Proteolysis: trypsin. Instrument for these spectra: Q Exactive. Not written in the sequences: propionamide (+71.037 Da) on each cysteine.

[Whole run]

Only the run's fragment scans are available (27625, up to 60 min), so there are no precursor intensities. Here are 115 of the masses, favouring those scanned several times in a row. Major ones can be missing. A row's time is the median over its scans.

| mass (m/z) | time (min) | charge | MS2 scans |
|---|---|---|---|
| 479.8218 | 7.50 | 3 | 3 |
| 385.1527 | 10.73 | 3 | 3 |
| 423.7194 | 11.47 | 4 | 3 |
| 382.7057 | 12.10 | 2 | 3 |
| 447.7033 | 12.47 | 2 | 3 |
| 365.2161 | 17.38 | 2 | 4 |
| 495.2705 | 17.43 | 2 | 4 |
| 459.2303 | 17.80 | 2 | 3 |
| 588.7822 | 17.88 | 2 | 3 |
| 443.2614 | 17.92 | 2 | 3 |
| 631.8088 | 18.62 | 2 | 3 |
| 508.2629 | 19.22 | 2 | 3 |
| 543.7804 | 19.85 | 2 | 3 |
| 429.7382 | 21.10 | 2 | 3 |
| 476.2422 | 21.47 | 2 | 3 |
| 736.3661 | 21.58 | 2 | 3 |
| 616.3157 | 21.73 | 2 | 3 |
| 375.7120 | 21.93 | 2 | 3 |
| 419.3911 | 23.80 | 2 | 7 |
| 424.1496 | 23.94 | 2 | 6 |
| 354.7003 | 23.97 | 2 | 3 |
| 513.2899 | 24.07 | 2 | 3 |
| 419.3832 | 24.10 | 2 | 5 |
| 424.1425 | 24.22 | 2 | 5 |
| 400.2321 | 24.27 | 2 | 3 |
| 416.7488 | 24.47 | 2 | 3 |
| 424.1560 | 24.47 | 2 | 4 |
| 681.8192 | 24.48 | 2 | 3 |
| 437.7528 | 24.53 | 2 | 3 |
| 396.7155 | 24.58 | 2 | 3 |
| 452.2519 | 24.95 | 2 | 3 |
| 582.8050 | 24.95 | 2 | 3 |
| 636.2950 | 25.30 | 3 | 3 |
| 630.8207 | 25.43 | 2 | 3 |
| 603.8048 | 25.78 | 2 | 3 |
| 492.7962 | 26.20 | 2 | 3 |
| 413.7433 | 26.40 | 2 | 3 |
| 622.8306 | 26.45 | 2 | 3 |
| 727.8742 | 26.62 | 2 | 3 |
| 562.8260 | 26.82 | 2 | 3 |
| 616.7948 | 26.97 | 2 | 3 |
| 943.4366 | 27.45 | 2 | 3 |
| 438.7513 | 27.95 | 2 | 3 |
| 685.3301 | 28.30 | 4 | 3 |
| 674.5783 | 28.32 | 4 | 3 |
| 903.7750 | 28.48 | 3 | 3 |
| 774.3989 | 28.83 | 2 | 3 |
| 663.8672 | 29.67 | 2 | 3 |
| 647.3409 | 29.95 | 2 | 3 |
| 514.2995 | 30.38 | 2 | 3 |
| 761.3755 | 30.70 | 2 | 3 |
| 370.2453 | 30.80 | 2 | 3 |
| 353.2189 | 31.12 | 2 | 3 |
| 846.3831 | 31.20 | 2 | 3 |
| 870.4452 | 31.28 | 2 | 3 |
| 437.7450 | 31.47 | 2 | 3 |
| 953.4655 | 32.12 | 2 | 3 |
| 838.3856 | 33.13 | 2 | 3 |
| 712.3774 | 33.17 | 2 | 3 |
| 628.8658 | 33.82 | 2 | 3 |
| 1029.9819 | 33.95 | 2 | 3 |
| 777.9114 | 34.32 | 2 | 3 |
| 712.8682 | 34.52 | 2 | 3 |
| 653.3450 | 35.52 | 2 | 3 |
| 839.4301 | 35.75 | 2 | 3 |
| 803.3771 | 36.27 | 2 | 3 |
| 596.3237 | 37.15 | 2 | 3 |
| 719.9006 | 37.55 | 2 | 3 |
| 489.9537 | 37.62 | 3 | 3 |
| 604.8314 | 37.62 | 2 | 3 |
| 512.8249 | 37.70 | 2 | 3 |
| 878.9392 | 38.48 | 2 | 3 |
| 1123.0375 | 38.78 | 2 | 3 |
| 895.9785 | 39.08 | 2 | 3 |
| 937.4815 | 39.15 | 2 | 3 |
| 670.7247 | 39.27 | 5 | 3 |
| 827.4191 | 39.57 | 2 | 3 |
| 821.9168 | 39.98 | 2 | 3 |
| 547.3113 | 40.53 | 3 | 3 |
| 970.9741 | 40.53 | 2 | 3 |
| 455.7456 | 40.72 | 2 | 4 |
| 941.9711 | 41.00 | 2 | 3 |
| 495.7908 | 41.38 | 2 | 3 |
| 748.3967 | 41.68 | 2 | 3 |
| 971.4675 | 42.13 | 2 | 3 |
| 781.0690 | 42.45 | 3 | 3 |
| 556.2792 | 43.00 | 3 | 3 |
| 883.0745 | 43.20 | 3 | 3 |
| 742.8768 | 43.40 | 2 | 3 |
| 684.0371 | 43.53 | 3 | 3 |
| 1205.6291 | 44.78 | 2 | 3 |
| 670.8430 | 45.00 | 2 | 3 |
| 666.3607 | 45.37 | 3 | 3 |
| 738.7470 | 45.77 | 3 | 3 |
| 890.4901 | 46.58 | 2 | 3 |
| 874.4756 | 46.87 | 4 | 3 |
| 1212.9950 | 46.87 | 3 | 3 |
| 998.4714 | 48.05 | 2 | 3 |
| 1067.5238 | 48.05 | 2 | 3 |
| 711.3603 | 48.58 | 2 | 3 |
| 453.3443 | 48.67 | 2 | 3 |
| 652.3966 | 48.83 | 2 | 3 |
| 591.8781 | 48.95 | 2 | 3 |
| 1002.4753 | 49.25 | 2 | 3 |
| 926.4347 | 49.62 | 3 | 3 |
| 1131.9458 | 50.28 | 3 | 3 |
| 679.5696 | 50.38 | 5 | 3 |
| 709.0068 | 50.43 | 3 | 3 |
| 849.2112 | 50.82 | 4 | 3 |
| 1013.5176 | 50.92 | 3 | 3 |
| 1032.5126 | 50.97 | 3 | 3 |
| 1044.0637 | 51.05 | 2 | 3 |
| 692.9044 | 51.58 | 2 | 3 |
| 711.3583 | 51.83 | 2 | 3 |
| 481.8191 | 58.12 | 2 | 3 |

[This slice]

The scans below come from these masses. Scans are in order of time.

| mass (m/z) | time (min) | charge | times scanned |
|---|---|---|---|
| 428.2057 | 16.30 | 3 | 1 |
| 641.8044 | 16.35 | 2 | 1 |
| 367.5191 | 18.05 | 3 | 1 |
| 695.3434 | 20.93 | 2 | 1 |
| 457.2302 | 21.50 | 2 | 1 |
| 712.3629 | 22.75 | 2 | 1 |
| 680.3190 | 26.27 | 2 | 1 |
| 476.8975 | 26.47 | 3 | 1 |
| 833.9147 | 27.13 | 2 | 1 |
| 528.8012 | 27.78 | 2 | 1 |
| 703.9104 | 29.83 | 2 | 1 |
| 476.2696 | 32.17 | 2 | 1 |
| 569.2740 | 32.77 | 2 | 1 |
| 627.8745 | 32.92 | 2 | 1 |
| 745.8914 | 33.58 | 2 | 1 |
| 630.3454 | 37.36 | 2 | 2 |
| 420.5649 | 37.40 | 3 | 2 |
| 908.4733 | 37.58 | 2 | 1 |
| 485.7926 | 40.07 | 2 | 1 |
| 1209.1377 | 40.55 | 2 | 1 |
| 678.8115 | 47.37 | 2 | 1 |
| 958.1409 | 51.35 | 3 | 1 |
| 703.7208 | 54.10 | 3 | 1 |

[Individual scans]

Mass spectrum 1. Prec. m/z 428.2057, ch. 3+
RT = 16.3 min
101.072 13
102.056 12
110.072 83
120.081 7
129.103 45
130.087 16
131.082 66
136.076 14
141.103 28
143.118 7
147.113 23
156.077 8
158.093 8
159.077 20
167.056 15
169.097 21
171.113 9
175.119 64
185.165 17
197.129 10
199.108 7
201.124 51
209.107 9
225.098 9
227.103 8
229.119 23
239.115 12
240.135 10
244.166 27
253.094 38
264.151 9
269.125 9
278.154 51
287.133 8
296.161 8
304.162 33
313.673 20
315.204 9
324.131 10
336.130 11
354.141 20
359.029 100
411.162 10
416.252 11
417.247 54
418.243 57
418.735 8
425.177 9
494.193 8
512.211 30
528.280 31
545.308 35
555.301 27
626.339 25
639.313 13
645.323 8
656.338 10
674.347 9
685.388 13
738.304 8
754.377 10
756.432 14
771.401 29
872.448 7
Best match: SADHTPEQIER [secure, 99%]
Marked peaks: imm. H 110.072, a2 131.082, y1 175.119, y3 417.247, y4 545.308, y2 304.162, y4-17 528.280, b5 512.211, y6 771.401, b2 159.077, DHT internal 354.141, imm. Q 101.072, imm. E 102.056, DHT-18 internal 336.130, b4 411.162, ADH internal 324.131, y6-17 754.377, y5-18 656.338, b8-17^2 425.177, y5 674.347, y4-18^2 264.151, y1-17 158.093, b7 738.304, y2-17 287.133, y7 872.448

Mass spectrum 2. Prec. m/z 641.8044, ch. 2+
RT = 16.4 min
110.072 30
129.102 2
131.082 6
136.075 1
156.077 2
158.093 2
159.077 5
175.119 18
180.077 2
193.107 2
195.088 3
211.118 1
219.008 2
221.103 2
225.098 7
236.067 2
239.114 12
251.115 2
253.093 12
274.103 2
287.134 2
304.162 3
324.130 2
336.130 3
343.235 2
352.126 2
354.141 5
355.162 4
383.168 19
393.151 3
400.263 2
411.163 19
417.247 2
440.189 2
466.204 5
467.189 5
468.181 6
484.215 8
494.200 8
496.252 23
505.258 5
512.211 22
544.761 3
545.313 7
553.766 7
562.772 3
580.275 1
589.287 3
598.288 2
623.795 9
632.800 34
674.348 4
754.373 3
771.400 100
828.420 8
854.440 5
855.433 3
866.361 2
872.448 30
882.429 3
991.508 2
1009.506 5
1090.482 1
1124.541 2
The same neutral mass as scan 1, at another charge and at about the same time. Shared peaks include scan 1's b4, b5, y1, y2, y3, y5, y6 and y7.
Best match: SADHTPEQIER [secure, 99%]
Marked peaks: y6 771.400, prec-18^2 632.800, y7 872.448, imm. H 110.072, y8-18^2 496.252, b5 512.211, a4 383.168, b4 411.163, y1 175.119, DH internal 253.093, HT internal 239.114, a5 484.215, b5-18 494.200, y9-18^2 553.766, DH-28 internal 225.098, a2 131.082, b2 159.077, y8^2 505.258, DHT internal 354.141, y8 1009.506, y7-18 854.440, PEQ internal 355.162, y5 674.348, y6-17 754.373, y9^2 562.772, DHT-18 internal 336.130, b4-18 393.151, y2 304.162, y10-18^2 589.287, y9 1124.541, y10^2 598.288, b3 274.103, y3 417.247, ADH internal 324.130, b8 866.361, y1-17 158.093, HT-18 internal 221.103, y2-17 287.134, b10-18 1090.482, HT-28 internal 211.118

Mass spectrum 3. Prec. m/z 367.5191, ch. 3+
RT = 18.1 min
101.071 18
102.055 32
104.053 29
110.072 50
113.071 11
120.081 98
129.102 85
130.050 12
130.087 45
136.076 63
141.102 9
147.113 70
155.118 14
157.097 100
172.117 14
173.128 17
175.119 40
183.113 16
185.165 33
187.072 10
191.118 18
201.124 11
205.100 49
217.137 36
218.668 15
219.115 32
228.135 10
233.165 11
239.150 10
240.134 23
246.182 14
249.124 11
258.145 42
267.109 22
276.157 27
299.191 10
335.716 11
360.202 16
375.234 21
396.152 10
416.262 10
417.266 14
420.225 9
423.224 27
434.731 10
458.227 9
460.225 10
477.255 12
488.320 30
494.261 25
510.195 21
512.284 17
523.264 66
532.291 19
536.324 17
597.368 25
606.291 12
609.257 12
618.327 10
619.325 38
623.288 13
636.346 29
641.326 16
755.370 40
Best match: TMLNEHEVK [secure, 98%]
Marked peaks: y1-18 129.102, y1 147.113, imm. H 110.072, a2 205.100, y1-17 130.087, y6 755.370, imm. E 102.055, imm. M 104.053, NEHE internal 510.195, y4 512.284, y5 641.326, y2 246.182, y7^2 434.731, EHE internal 396.152, b4 460.225

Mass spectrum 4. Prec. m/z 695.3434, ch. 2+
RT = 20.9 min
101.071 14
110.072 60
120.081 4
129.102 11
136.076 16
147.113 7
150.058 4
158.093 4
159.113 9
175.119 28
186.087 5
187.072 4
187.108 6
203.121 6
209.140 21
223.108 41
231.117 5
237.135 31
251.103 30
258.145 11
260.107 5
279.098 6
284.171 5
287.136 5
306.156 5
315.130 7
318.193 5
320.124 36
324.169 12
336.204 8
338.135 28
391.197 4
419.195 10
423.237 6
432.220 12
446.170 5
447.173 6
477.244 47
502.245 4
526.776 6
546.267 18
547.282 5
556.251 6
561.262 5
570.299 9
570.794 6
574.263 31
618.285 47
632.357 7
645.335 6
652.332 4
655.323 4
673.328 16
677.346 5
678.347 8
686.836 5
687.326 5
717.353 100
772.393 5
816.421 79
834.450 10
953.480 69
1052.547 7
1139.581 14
Best match: SYSVHVVGEQER [secure, 99%]
Marked peaks: y6 717.353, y7 816.421, y8 953.480, imm. H 110.072, y8^2 477.244, y5 618.285, a2 223.108, b3-18 320.124, VH internal 237.135, b5 574.263, b2 251.103, y1 175.119, b3 338.135, VH-28 internal 209.140, a5 546.267, imm. Y 136.076, b6 673.328, y10 1139.581, imm. Q 101.071, y3 432.220, SVH internal 324.169, b4-18 419.195, y10^2 570.299, SV-28 internal 159.113, VHV internal 336.204, y9 1052.547, GEQ internal 315.130, a6 645.335, y9^2 526.776, SVHV internal 423.237, SV internal 187.108, b5-18 556.251, y2-17 287.136, b7 772.393, SVH-18 internal 306.156, y4 561.262, y1-17 158.093, b6-18 655.323, GE internal 187.072

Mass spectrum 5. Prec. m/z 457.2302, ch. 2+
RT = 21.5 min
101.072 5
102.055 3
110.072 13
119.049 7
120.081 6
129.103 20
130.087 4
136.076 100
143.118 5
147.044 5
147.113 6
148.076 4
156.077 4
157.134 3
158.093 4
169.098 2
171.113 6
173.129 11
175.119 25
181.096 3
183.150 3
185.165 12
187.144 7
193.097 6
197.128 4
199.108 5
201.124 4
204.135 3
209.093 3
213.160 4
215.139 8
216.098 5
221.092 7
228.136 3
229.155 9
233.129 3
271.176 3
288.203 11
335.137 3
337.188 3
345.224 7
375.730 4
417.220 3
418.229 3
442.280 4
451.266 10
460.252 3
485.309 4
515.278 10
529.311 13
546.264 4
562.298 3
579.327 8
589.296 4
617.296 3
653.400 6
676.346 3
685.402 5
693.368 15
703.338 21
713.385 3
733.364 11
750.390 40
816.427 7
Best match: YGNQYLR [secure, 99%]
Marked peaks: imm. Y 136.076, y6 750.390, y1 175.119, y5 693.368, y2 288.203, y6-17 733.364, y3 451.266, y4 579.327, b2 221.092, a2 193.097, imm. Q 101.072, y1-17 158.093, y4-17 562.298, y5-17 676.346, b3 335.137, y2-17 271.176

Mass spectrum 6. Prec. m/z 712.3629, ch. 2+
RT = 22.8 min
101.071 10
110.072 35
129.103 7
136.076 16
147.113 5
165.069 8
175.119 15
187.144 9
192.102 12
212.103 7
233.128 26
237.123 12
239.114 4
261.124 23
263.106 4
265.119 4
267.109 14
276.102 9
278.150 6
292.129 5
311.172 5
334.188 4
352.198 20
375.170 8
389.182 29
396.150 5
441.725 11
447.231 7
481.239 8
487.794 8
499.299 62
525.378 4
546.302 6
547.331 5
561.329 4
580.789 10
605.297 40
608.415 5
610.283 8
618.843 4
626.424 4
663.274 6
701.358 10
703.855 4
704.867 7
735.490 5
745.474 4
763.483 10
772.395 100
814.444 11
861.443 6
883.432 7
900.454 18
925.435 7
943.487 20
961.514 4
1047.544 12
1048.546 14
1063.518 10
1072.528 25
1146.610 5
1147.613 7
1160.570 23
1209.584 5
Best match: TLHEELSDPVQR [secure, 99%]
Marked peaks: y4 499.299, y10^2 605.297, imm. H 110.072, y9 1072.528, y8 943.487, b3 352.198, y1 175.119, y7 814.444, y6 701.358, imm. Q 101.071, a2 187.144, b4 481.239, b5 610.283, b8 925.435, y10 1209.584, HEE internal 396.150, b3-18 334.188, prec-17^2 703.855

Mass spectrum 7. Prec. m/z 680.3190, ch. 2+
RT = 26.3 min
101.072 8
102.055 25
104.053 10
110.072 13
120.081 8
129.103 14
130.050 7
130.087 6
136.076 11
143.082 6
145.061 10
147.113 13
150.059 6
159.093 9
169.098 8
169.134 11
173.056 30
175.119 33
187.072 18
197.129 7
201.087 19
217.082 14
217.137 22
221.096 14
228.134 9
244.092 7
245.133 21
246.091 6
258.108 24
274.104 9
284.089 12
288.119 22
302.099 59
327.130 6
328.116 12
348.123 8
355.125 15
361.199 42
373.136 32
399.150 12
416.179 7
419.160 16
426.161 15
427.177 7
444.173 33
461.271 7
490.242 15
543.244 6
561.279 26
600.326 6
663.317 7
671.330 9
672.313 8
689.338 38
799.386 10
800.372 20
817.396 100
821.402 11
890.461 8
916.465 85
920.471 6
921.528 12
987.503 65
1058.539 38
Best match: DGEAAVQQAEWR [secure, 99%]
Marked peaks: y6 817.396, y7 916.465, y8 987.503, b3 302.099, y2 361.199, y5 689.338, y9 1058.539, b5 444.173, y1 175.119, b4 373.136, b2 173.056, y4 561.279, imm. E 102.055, GEA internal 258.108, y6-17 800.372, EA internal 201.087, GE internal 187.072, b5-18 426.161, y3 490.242, b4-18 355.125, b3-18 284.089, a2 145.061, y6-18 799.386, imm. W 159.093, a3 274.104, VQ internal 228.134, y5-18 671.330, imm. Q 101.072, y5-17 672.313, a5 416.179, AA internal 143.082, b6 543.244

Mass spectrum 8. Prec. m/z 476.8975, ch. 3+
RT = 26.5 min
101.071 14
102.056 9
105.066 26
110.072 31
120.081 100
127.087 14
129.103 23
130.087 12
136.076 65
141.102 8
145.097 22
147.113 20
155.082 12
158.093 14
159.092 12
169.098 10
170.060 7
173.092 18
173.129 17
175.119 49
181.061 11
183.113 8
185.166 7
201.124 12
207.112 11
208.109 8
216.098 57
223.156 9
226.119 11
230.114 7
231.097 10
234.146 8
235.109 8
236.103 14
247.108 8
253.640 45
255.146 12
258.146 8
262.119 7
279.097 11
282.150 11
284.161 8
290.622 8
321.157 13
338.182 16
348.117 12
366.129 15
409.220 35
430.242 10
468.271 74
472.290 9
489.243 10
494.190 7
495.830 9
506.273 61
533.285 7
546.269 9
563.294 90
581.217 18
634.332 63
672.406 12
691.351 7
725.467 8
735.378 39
Best match: SQYDSITAGPAYR [secure, 99%]
Marked peaks: y5 563.294, imm. Y 136.076, y6 634.332, y4 506.273, b2 216.098, y1 175.119, y4^2 253.640, y7 735.378, y3 409.220, TA-28 internal 145.097, TA internal 173.092, b5 581.217, SI-28 internal 173.129, y2 338.182, YDS internal 366.129, GP-28 internal 127.087, y1-17 158.093, imm. Q 101.071, y2-17 321.157, SI internal 201.124, GP internal 155.082, YDS-18 internal 348.117, AY-28 internal 207.112, AGP internal 226.119, y5^2 282.150, YD internal 279.097, y4-17 489.243, PA internal 169.098, y5-17 546.269, AY internal 235.109, PA-28 internal 141.102, SI-18 internal 183.113, b4 494.190, TAG internal 230.114

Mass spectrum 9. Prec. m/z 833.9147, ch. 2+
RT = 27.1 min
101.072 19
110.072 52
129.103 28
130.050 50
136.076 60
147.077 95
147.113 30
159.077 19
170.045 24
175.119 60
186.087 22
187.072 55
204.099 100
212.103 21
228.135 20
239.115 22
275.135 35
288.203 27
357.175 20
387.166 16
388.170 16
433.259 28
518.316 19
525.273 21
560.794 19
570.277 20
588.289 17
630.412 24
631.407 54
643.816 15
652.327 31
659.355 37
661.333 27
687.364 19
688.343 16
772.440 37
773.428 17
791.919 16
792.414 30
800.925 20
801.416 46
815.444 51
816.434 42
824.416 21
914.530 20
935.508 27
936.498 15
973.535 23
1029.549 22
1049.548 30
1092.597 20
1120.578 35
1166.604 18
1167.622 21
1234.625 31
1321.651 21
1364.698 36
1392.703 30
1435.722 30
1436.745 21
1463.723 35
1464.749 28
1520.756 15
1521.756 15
Best match: IYRPEIYNANSAAGQ [secure, 99%]
Marked peaks: y2 204.099, y1 147.077, imm. Y 136.076, y2-17 187.072, y1-17 130.050, b6 772.440, b5 659.355, a12 1364.698, b9 1120.578, y3 275.135, b13 1463.723, b10 1234.625, b11-18^2 652.327, b12 1392.703, b8 1049.548, b3 433.259, b7 935.508, b11^2 661.333, y2-18 186.087, b8^2 525.273, b11 1321.651, imm. Q 101.072, b9^2 560.794, SA internal 159.077, b12-17^2 688.343, NANS internal 387.166, b14 M+1 1521.756, b14 1520.756

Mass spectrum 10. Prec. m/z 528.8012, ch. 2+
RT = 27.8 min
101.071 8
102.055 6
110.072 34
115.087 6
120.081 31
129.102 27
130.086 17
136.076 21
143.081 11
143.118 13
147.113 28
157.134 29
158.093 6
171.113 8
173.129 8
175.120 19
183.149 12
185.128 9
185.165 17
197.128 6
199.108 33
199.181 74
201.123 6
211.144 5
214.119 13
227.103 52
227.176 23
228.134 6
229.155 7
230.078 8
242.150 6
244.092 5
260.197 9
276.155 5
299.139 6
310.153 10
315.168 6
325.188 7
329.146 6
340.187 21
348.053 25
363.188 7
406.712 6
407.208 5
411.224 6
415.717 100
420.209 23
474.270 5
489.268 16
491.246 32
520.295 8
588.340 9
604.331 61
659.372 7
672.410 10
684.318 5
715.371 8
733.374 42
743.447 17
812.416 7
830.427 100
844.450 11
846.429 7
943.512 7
Best match: ILPELAGSEK [secure, 99%]
Marked peaks: y8 830.427, y8^2 415.717, a2 199.181, y6 604.331, PE internal 227.103, y7 733.374, PE-28 internal 199.108, y5 491.246, LA-28 internal 157.134, y1 147.113, y1-18 129.102, y4 420.209, b2 227.176, LPE internal 340.187, y1-17 130.086, LP-28 internal 183.149, LA internal 185.128, y9 943.512, y3 363.188, y8-18 812.416, y8-18^2 406.712, PELA internal 411.224, imm. E 102.055, LAG internal 242.150, LP internal 211.144, y2 276.155, y8-17^2 407.208

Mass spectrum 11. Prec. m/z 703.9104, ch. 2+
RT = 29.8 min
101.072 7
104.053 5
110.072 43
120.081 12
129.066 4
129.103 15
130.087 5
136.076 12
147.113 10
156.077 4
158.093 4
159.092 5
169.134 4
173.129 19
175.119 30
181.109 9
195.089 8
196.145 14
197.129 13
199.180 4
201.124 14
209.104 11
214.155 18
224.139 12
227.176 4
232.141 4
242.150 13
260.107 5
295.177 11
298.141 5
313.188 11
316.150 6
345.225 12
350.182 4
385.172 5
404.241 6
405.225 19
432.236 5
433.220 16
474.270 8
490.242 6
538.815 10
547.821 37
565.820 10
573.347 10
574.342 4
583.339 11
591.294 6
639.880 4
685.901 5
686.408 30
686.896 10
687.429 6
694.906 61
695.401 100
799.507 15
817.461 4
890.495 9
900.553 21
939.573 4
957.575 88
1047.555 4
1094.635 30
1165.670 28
Best match: QLAHGTLLVEAVR [secure, 99%]
Marked peaks: prec-17^2 695.401, y9 957.575, prec-18^2 694.906, imm. H 110.072, y10^2 547.821, y10 1094.635, y1 175.119, y11 1165.670, y8 900.553, a2 214.155, b4-17 433.220, y7 799.507, b2 242.150, b2-18 224.139, y3 345.225, AH internal 209.104, b3 313.188, b3-18 295.177, y11^2 583.339, y10-18^2 538.815, AH-28 internal 181.109, HG internal 195.089, y4 474.270, a1 101.072, b5-17 490.242, b6-17 591.294, b4-18 432.236, b8-17 817.461, LL internal 227.176, y12^2 639.880, y1-17 158.093, LL-28 internal 199.180

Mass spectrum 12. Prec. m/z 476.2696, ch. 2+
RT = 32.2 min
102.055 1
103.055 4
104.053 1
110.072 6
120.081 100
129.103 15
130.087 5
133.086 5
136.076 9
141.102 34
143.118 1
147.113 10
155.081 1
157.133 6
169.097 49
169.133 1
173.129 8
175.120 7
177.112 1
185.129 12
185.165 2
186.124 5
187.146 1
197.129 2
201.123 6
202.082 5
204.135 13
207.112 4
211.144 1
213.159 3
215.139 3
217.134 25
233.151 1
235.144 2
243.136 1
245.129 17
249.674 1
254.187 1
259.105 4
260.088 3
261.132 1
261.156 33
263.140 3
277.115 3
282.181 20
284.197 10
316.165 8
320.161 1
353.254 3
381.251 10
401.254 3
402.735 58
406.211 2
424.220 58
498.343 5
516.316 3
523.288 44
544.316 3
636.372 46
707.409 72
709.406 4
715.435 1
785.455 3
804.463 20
Best match: FPAIVYGGK [secure, 99%]
Marked peaks: imm. F 120.081, y7 707.409, y4 424.220, y8^2 402.735, PA internal 169.097, y6 636.372, y5 523.288, PA-28 internal 141.102, y3 261.156, a2 217.134, PAI internal 282.181, y8 804.463, b2 245.129, y1-18 129.103, y2 204.135, AI internal 185.129, y1 147.113, AIV internal 284.197, PAIV internal 381.251, imm. Y 136.076, b3 316.165, AI-28 internal 157.133, y1-17 130.087, y2-18 186.124, IV internal 213.159, VY internal 263.140, PAIVY internal 544.316, VY-28 internal 235.144, IV-28 internal 185.165, y4-18 406.211, VYG internal 320.161

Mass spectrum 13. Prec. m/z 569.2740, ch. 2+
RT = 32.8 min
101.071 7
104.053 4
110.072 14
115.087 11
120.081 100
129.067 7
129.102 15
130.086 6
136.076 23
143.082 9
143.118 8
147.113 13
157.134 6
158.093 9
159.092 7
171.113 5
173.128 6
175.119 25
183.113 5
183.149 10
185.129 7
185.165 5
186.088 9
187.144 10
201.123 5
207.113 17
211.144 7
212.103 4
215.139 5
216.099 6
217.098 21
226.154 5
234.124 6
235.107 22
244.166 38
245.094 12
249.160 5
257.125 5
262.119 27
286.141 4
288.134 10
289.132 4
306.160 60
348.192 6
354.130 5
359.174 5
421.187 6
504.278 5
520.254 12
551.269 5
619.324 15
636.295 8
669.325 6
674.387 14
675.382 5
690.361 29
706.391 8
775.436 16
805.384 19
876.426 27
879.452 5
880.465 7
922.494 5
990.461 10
Best match: FNADAVVDMR [secure, 99%]
Marked peaks: imm. F 120.081, y2 306.160, y6 690.361, b2 262.119, y8 876.426, y1 175.119, y7 805.384, y5 619.324, y4 520.254, b2-17 245.094, y9 990.461, y1-17 158.093, NA internal 186.088, AV-28 internal 143.118, y3 421.187, a2 234.124, AV internal 171.113, imm. M 104.053, DAV internal 286.141, y2-17 289.132

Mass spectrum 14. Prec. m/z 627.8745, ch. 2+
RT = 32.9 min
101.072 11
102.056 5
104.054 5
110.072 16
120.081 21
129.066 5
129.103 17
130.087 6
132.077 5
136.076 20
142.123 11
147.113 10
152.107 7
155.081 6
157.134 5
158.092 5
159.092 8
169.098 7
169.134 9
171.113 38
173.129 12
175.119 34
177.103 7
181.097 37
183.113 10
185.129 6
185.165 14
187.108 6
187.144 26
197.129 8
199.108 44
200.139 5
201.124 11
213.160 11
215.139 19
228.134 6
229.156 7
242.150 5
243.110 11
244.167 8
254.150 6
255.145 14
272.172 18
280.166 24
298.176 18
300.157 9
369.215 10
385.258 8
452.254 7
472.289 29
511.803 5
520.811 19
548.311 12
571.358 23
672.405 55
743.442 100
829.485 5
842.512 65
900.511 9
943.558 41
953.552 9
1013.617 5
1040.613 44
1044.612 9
Best match: TIAPSLSLSLPR [favoured, 80%]; TIPASLSLSLPR [outside chance, 10%]
Two adjacent residues could be the other way round.
Marked peaks (top candidate): y6 672.405, y10 1040.613, y1 175.119, y4 472.289, a2 187.144, PSL-18 internal 280.166, b2 215.139, y10^2 520.811, PSL internal 298.176, y2 272.172, y2-17 255.145, IAPS internal 369.215, b2-18 197.129, y3 385.258, b5-18 452.254, y10-18^2 511.803, y1-17 158.092

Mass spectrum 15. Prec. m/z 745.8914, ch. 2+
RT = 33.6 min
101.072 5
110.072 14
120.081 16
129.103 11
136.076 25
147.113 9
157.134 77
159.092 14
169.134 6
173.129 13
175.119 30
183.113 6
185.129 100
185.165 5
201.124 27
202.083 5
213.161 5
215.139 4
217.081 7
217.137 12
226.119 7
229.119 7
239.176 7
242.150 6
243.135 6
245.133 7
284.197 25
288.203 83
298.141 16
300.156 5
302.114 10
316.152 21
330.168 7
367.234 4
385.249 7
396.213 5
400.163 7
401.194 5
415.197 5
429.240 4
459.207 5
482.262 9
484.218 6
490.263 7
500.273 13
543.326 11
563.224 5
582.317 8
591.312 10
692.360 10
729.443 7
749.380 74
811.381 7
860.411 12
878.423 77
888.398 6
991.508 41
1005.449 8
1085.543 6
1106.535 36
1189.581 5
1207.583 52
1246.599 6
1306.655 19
Best match: AIVTDIEGTTSDIR [secure, 99%]
Marked peaks: b2 185.129, y2 288.203, a2 157.134, y8 878.423, y7 749.380, y11 1207.583, y9 991.508, y10 1106.535, y1 175.119, VT internal 201.124, b3 284.197, VTD internal 316.152, y12 1306.655, VTD-18 internal 298.141, VT-28 internal 173.129, b5 500.273, y8-18 860.411, y6 692.360, y5 591.312, b5-18 482.262, y4 490.263, TDI internal 330.168, b4 385.249, TD internal 217.081, DI internal 229.119, VT-18 internal 183.113, IE internal 243.135, IEG internal 300.156, IV-28 internal 185.165, IV internal 213.161, TDIE internal 459.207, y11-18 1189.581, b4-18 367.234, IE-28 internal 215.139

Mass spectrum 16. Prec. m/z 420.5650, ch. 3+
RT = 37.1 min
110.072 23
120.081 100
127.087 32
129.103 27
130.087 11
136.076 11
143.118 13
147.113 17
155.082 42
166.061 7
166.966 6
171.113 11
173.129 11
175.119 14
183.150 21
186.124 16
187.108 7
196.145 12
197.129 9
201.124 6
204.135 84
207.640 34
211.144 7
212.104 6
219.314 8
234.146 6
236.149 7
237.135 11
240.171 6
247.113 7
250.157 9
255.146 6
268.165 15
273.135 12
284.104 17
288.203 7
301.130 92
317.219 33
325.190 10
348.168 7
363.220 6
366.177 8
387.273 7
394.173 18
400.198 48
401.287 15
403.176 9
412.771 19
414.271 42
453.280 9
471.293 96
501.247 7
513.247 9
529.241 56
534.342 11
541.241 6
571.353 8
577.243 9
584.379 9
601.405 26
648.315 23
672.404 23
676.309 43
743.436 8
Best match: YHVEFLGPLGK [secure, 99%]
Marked peaks: imm. F 120.081, y5 471.293, b2 301.130, y2 204.135, b4 529.241, b3 400.198, b5 676.309, GP internal 155.082, y4 414.271, y4^2 207.640, y3 317.219, GP-28 internal 127.087, y1-18 129.103, imm. H 110.072, a5 648.315, PL-28 internal 183.150, y1 147.113, y2-18 186.124, LGP internal 268.165, LG-28 internal 143.118, a2 273.135, y1-17 130.087, LG internal 171.113, imm. Y 136.076, HV internal 237.135, GPLG internal 325.190, y6 584.379, HVEF internal 513.247, HVE internal 366.177, PL internal 211.144, a4 501.247, y5^2 236.149, HVE-18 internal 348.168, y2-17 187.108

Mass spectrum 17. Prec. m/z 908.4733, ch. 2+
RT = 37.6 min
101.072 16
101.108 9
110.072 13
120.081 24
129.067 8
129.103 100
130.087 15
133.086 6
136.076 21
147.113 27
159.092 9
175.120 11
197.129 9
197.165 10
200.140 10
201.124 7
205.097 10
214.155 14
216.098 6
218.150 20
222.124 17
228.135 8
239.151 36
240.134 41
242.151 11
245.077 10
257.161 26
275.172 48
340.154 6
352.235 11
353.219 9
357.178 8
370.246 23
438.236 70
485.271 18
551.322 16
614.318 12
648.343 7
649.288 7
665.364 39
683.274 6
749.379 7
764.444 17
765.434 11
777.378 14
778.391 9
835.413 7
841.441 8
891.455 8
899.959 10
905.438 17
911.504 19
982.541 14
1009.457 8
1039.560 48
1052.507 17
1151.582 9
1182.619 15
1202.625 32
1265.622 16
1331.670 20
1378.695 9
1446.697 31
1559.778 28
Best match: KQIDEYGAFVNIYGAK [secure, 99%]
Marked peaks: y1-18 129.103, y4 438.236, y3 275.172, y10 1039.560, b2-17 240.134, y6 665.364, b2-18 239.151, y11 1202.625, y13 1446.697, y14 1559.778, y1 147.113, b2 257.161, imm. F 120.081, b3 370.246, imm. Y 136.076, y12 1331.670, y2 218.150, y8 911.504, b4 485.271, b8 905.438, b9 1052.507, y5 551.322, b11 1265.622, imm. Q 101.072, y1-17 130.087, QI-28 internal 214.155, b6 777.378, y9 982.541, b5 614.318, b3-18 352.235, QI internal 242.151, y2-18 200.140, prec-17^2 899.959, DE internal 245.077, b10 1151.582, a1 101.108, b12 1378.695, b3-17 353.219, GA internal 129.067, NI internal 228.135, QID internal 357.178, y6-17 648.343, y2-17 201.124, b15^2 835.413

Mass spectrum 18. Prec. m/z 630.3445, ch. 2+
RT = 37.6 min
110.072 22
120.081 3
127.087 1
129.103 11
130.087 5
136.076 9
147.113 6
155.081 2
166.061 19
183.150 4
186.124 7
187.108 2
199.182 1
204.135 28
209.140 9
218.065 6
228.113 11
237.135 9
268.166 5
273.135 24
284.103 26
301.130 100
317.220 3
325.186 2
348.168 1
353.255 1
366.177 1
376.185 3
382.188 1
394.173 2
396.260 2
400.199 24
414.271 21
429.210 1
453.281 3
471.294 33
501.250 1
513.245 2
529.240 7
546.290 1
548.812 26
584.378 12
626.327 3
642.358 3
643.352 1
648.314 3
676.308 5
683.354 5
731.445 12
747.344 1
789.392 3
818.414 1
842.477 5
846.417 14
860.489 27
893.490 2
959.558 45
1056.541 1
The same neutral mass as scan 16, in a different charge state and at about the same time. The peaks in common include that scan's b4, b5, y1, y2, y3, y4, y5 and y6.
Best match: YHVEFLGPLGK [secure, 99%]
Marked peaks: b2 301.130, y9 959.558, y5 471.294, y2 204.135, y8 860.489, y10^2 548.812, b3 400.199, a2 273.135, imm. H 110.072, y4 414.271, b7 846.417, y6 584.378, y7 731.445, y1-18 129.103, HV internal 237.135, imm. Y 136.076, HV-28 internal 209.140, y2-18 186.124, b4 529.240, y1 147.113, y1-17 130.087, b5 676.308, LGP internal 268.166, y8-18 842.477, imm. F 120.081, b6 789.392, VEF internal 376.185, y3 317.220, a5 648.314, GPLG internal 325.186, y2-17 187.108, y4-18 396.260, HVEF internal 513.245, GP internal 155.081, HVE internal 366.177, HVE-18 internal 348.168, a4 501.250, GP-28 internal 127.087, b3-18 382.188

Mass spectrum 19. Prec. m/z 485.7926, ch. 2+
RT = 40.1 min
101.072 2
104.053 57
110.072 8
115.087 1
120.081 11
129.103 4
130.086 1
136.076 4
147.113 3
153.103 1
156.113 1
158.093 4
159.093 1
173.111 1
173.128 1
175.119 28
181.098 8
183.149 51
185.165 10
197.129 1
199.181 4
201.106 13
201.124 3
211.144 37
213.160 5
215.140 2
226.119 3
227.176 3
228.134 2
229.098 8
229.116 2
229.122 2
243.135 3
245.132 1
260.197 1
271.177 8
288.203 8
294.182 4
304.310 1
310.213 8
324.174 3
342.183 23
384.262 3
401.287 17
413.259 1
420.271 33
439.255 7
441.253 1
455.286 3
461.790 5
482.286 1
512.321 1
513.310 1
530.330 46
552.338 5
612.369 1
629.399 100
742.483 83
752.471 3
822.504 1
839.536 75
Best match: MPLVEIIR [secure, 99%]
Marked peaks: y5 629.399, y6 742.483, y7 839.536, imm. M 104.053, PL-28 internal 183.149, y4 530.330, PL internal 211.144, y7^2 420.271, y1 175.119, b3 342.183, y3 401.287, a2 201.106, LV-28 internal 185.165, y2 288.203, b2 229.098, PLV internal 310.213, y2-17 271.177, PLVE internal 439.255, LV internal 213.160, PLVEI internal 552.338, II-28 internal 199.181, y1-17 158.093, b3-18 324.174, II internal 227.176, y3-17 384.262, EI internal 243.135, LVEI internal 455.286, EI-28 internal 215.140, y4-18 512.321, y7-17 822.504, b4 441.253, y5-17 612.369, a4 413.259

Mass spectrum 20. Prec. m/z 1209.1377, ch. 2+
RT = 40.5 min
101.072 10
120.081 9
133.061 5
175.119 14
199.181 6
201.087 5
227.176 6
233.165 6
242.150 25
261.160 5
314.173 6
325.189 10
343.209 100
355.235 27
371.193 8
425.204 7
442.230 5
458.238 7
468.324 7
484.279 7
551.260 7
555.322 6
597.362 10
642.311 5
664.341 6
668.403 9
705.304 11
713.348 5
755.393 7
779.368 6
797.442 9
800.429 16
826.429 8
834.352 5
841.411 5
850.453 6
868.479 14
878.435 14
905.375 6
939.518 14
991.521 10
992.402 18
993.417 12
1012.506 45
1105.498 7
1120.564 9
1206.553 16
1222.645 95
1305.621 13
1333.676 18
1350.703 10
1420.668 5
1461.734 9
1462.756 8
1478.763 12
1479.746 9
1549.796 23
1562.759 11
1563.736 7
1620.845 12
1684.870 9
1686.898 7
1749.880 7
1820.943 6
Best match: LIQLEAEAAQQPLPDQTLDPAR [secure, 99%]
Marked peaks: y3 343.209, y11 1222.645, y9 1012.506, b3 355.235, y14 1549.796, y12-17 1333.676, y7 800.429, b8 868.479, y1 175.119, b9 939.518, y15 1620.845, y13 1478.763, y12 1350.703, imm. Q 101.072, b5 597.362, b6 668.403, b7 797.442, y13-17 1461.734, QLE internal 371.193, y4 458.238, b4 468.324, IQLE internal 484.279, y16 1749.880, a2 199.181, b2 227.176, LEA internal 314.173, QLEA internal 442.230, EA internal 201.087
Likely co-fragmented peptide: LQTLGLTQGTVVTISAEGEDEQK, charge 2, m/z 1209.13; its peaks: b2 242.150, y6 705.304, y7 834.352, y10 1105.498, y11 1206.553, y12 1305.621, y15 1562.759

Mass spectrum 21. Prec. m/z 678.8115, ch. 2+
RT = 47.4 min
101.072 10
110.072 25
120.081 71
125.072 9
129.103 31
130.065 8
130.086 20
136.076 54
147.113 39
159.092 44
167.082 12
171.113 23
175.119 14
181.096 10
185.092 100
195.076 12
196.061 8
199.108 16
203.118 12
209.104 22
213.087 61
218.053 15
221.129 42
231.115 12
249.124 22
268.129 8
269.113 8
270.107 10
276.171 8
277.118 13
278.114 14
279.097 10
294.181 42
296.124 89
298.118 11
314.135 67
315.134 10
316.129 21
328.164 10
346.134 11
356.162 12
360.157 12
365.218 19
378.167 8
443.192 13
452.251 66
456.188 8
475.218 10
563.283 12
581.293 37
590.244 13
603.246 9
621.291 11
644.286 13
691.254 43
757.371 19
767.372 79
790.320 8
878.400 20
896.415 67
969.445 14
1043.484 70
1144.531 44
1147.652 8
Best match: DPTFEWESAFK [secure, 99%]
Marked peaks: a2 185.092, b3-18 296.124, y6 767.372, imm. F 120.081, y8 1043.484, b3 314.135, y7 896.415, y4 452.251, b2 213.087, y9 1144.531, imm. W 159.092, TF-28 internal 221.129, y2 294.181, y1 147.113, y5 581.293, y1-18 129.103, PT-28 internal 171.113, TF internal 249.124, EW internal 316.129, y1-17 130.086, y7-18 878.400, y3 365.218, PT internal 199.108, b4-18 443.192, FE internal 277.118, b5 590.244, b2-18 195.076, TF-18 internal 231.115, y5-18 563.283, TFE-18 internal 360.157, y10^2 621.291, EW-18 internal 298.118, PTFE internal 475.218, PT-18 internal 181.096, y2-18 276.171, TFE internal 378.167

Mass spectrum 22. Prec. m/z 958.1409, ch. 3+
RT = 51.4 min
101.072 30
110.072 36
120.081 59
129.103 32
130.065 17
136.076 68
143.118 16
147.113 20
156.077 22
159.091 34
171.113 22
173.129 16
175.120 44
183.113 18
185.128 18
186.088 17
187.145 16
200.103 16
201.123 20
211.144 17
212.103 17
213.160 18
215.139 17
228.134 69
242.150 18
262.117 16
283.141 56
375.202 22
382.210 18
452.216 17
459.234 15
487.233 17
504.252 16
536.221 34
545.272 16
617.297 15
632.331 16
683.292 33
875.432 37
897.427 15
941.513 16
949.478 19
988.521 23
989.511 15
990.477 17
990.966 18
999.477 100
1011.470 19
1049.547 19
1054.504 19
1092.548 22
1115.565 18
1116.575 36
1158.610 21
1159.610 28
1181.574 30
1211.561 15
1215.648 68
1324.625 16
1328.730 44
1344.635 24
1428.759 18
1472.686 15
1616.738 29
Best match: INFTSLAQPGQVGSGAYGLNTLFHEGGH [probable, 90%]
Marked peaks: y20^2 999.477, b2 228.134, imm. Y 136.076, imm. F 120.081, QPG internal 283.141, imm. H 110.072, y5 536.221, y6 683.292, y11 1181.574, imm. Q 101.072, y16 1616.738, y12 1344.635, y1 156.077, b3 375.202, y21-18^2 1054.504, y9 1011.470, PGQV internal 382.210, y20-17^2 990.966, y20-18^2 990.477, b5-18 545.272, y8 897.427, y14 1472.686

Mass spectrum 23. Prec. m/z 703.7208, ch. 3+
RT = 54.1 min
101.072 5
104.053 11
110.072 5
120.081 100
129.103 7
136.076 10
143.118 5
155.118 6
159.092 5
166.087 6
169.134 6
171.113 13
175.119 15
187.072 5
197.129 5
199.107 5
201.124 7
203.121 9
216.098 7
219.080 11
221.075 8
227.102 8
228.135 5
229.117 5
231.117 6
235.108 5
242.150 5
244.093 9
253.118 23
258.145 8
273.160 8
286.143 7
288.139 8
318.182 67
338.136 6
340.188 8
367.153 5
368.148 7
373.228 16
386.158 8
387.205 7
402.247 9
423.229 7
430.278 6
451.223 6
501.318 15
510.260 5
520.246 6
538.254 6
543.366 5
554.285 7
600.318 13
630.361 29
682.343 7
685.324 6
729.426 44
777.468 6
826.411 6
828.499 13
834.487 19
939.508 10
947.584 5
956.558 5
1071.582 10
Best match: VMGLAQPELVDQVVEVVQR [secure, 99%]
Marked peaks: y6 729.426, y5 630.361, y4 501.318, y1 175.119, y7 828.499, b6 600.318, imm. M 104.053, y9 1071.582, b9 939.508, a2 203.121, y3 402.247, PEL internal 340.188, b3 288.139, PELVD internal 554.285, PELVDQ internal 682.343, b8 826.411, b2 231.117, imm. Q 101.072, y8 956.558, GLA internal 242.150

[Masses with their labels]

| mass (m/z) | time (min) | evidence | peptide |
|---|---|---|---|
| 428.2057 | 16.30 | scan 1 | SADHTPEQIER |
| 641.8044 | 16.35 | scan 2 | SADHTPEQIER |
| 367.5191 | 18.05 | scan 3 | TMLNEHEVK |
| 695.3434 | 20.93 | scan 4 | SYSVHVVGEQER |
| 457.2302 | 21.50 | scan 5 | YGNQYLR |
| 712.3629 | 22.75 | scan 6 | TLHEELSDPVQR |
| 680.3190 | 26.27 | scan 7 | DGEAAVQQAEWR |
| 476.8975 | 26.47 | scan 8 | SQYDSITAGPAYR |
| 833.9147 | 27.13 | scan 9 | IYRPEIYNANSAAGQ |
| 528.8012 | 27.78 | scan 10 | ILPELAGSEK |
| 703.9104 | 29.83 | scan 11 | QLAHGTLLVEAVR |
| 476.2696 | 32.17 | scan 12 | FPAIVYGGK |
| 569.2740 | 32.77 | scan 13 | FNADAVVDMR |
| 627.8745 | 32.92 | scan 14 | TIAPSLSLSLPR (uncertain) |
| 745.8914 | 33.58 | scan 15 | AIVTDIEGTTSDIR |
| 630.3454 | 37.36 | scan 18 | YHVEFLGPLGK |
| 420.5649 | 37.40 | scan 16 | YHVEFLGPLGK |
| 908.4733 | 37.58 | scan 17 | KQIDEYGAFVNIYGAK |
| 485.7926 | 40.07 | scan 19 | MPLVEIIR |
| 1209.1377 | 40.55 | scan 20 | LIQLEAEAAQQPLPDQTLDPAR |
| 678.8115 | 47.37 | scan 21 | DPTFEWESAFK |
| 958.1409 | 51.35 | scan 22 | INFTSLAQPGQVGSGAYGLNTLFHEGGH |
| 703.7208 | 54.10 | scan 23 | VMGLAQPELVDQVVEVVQR |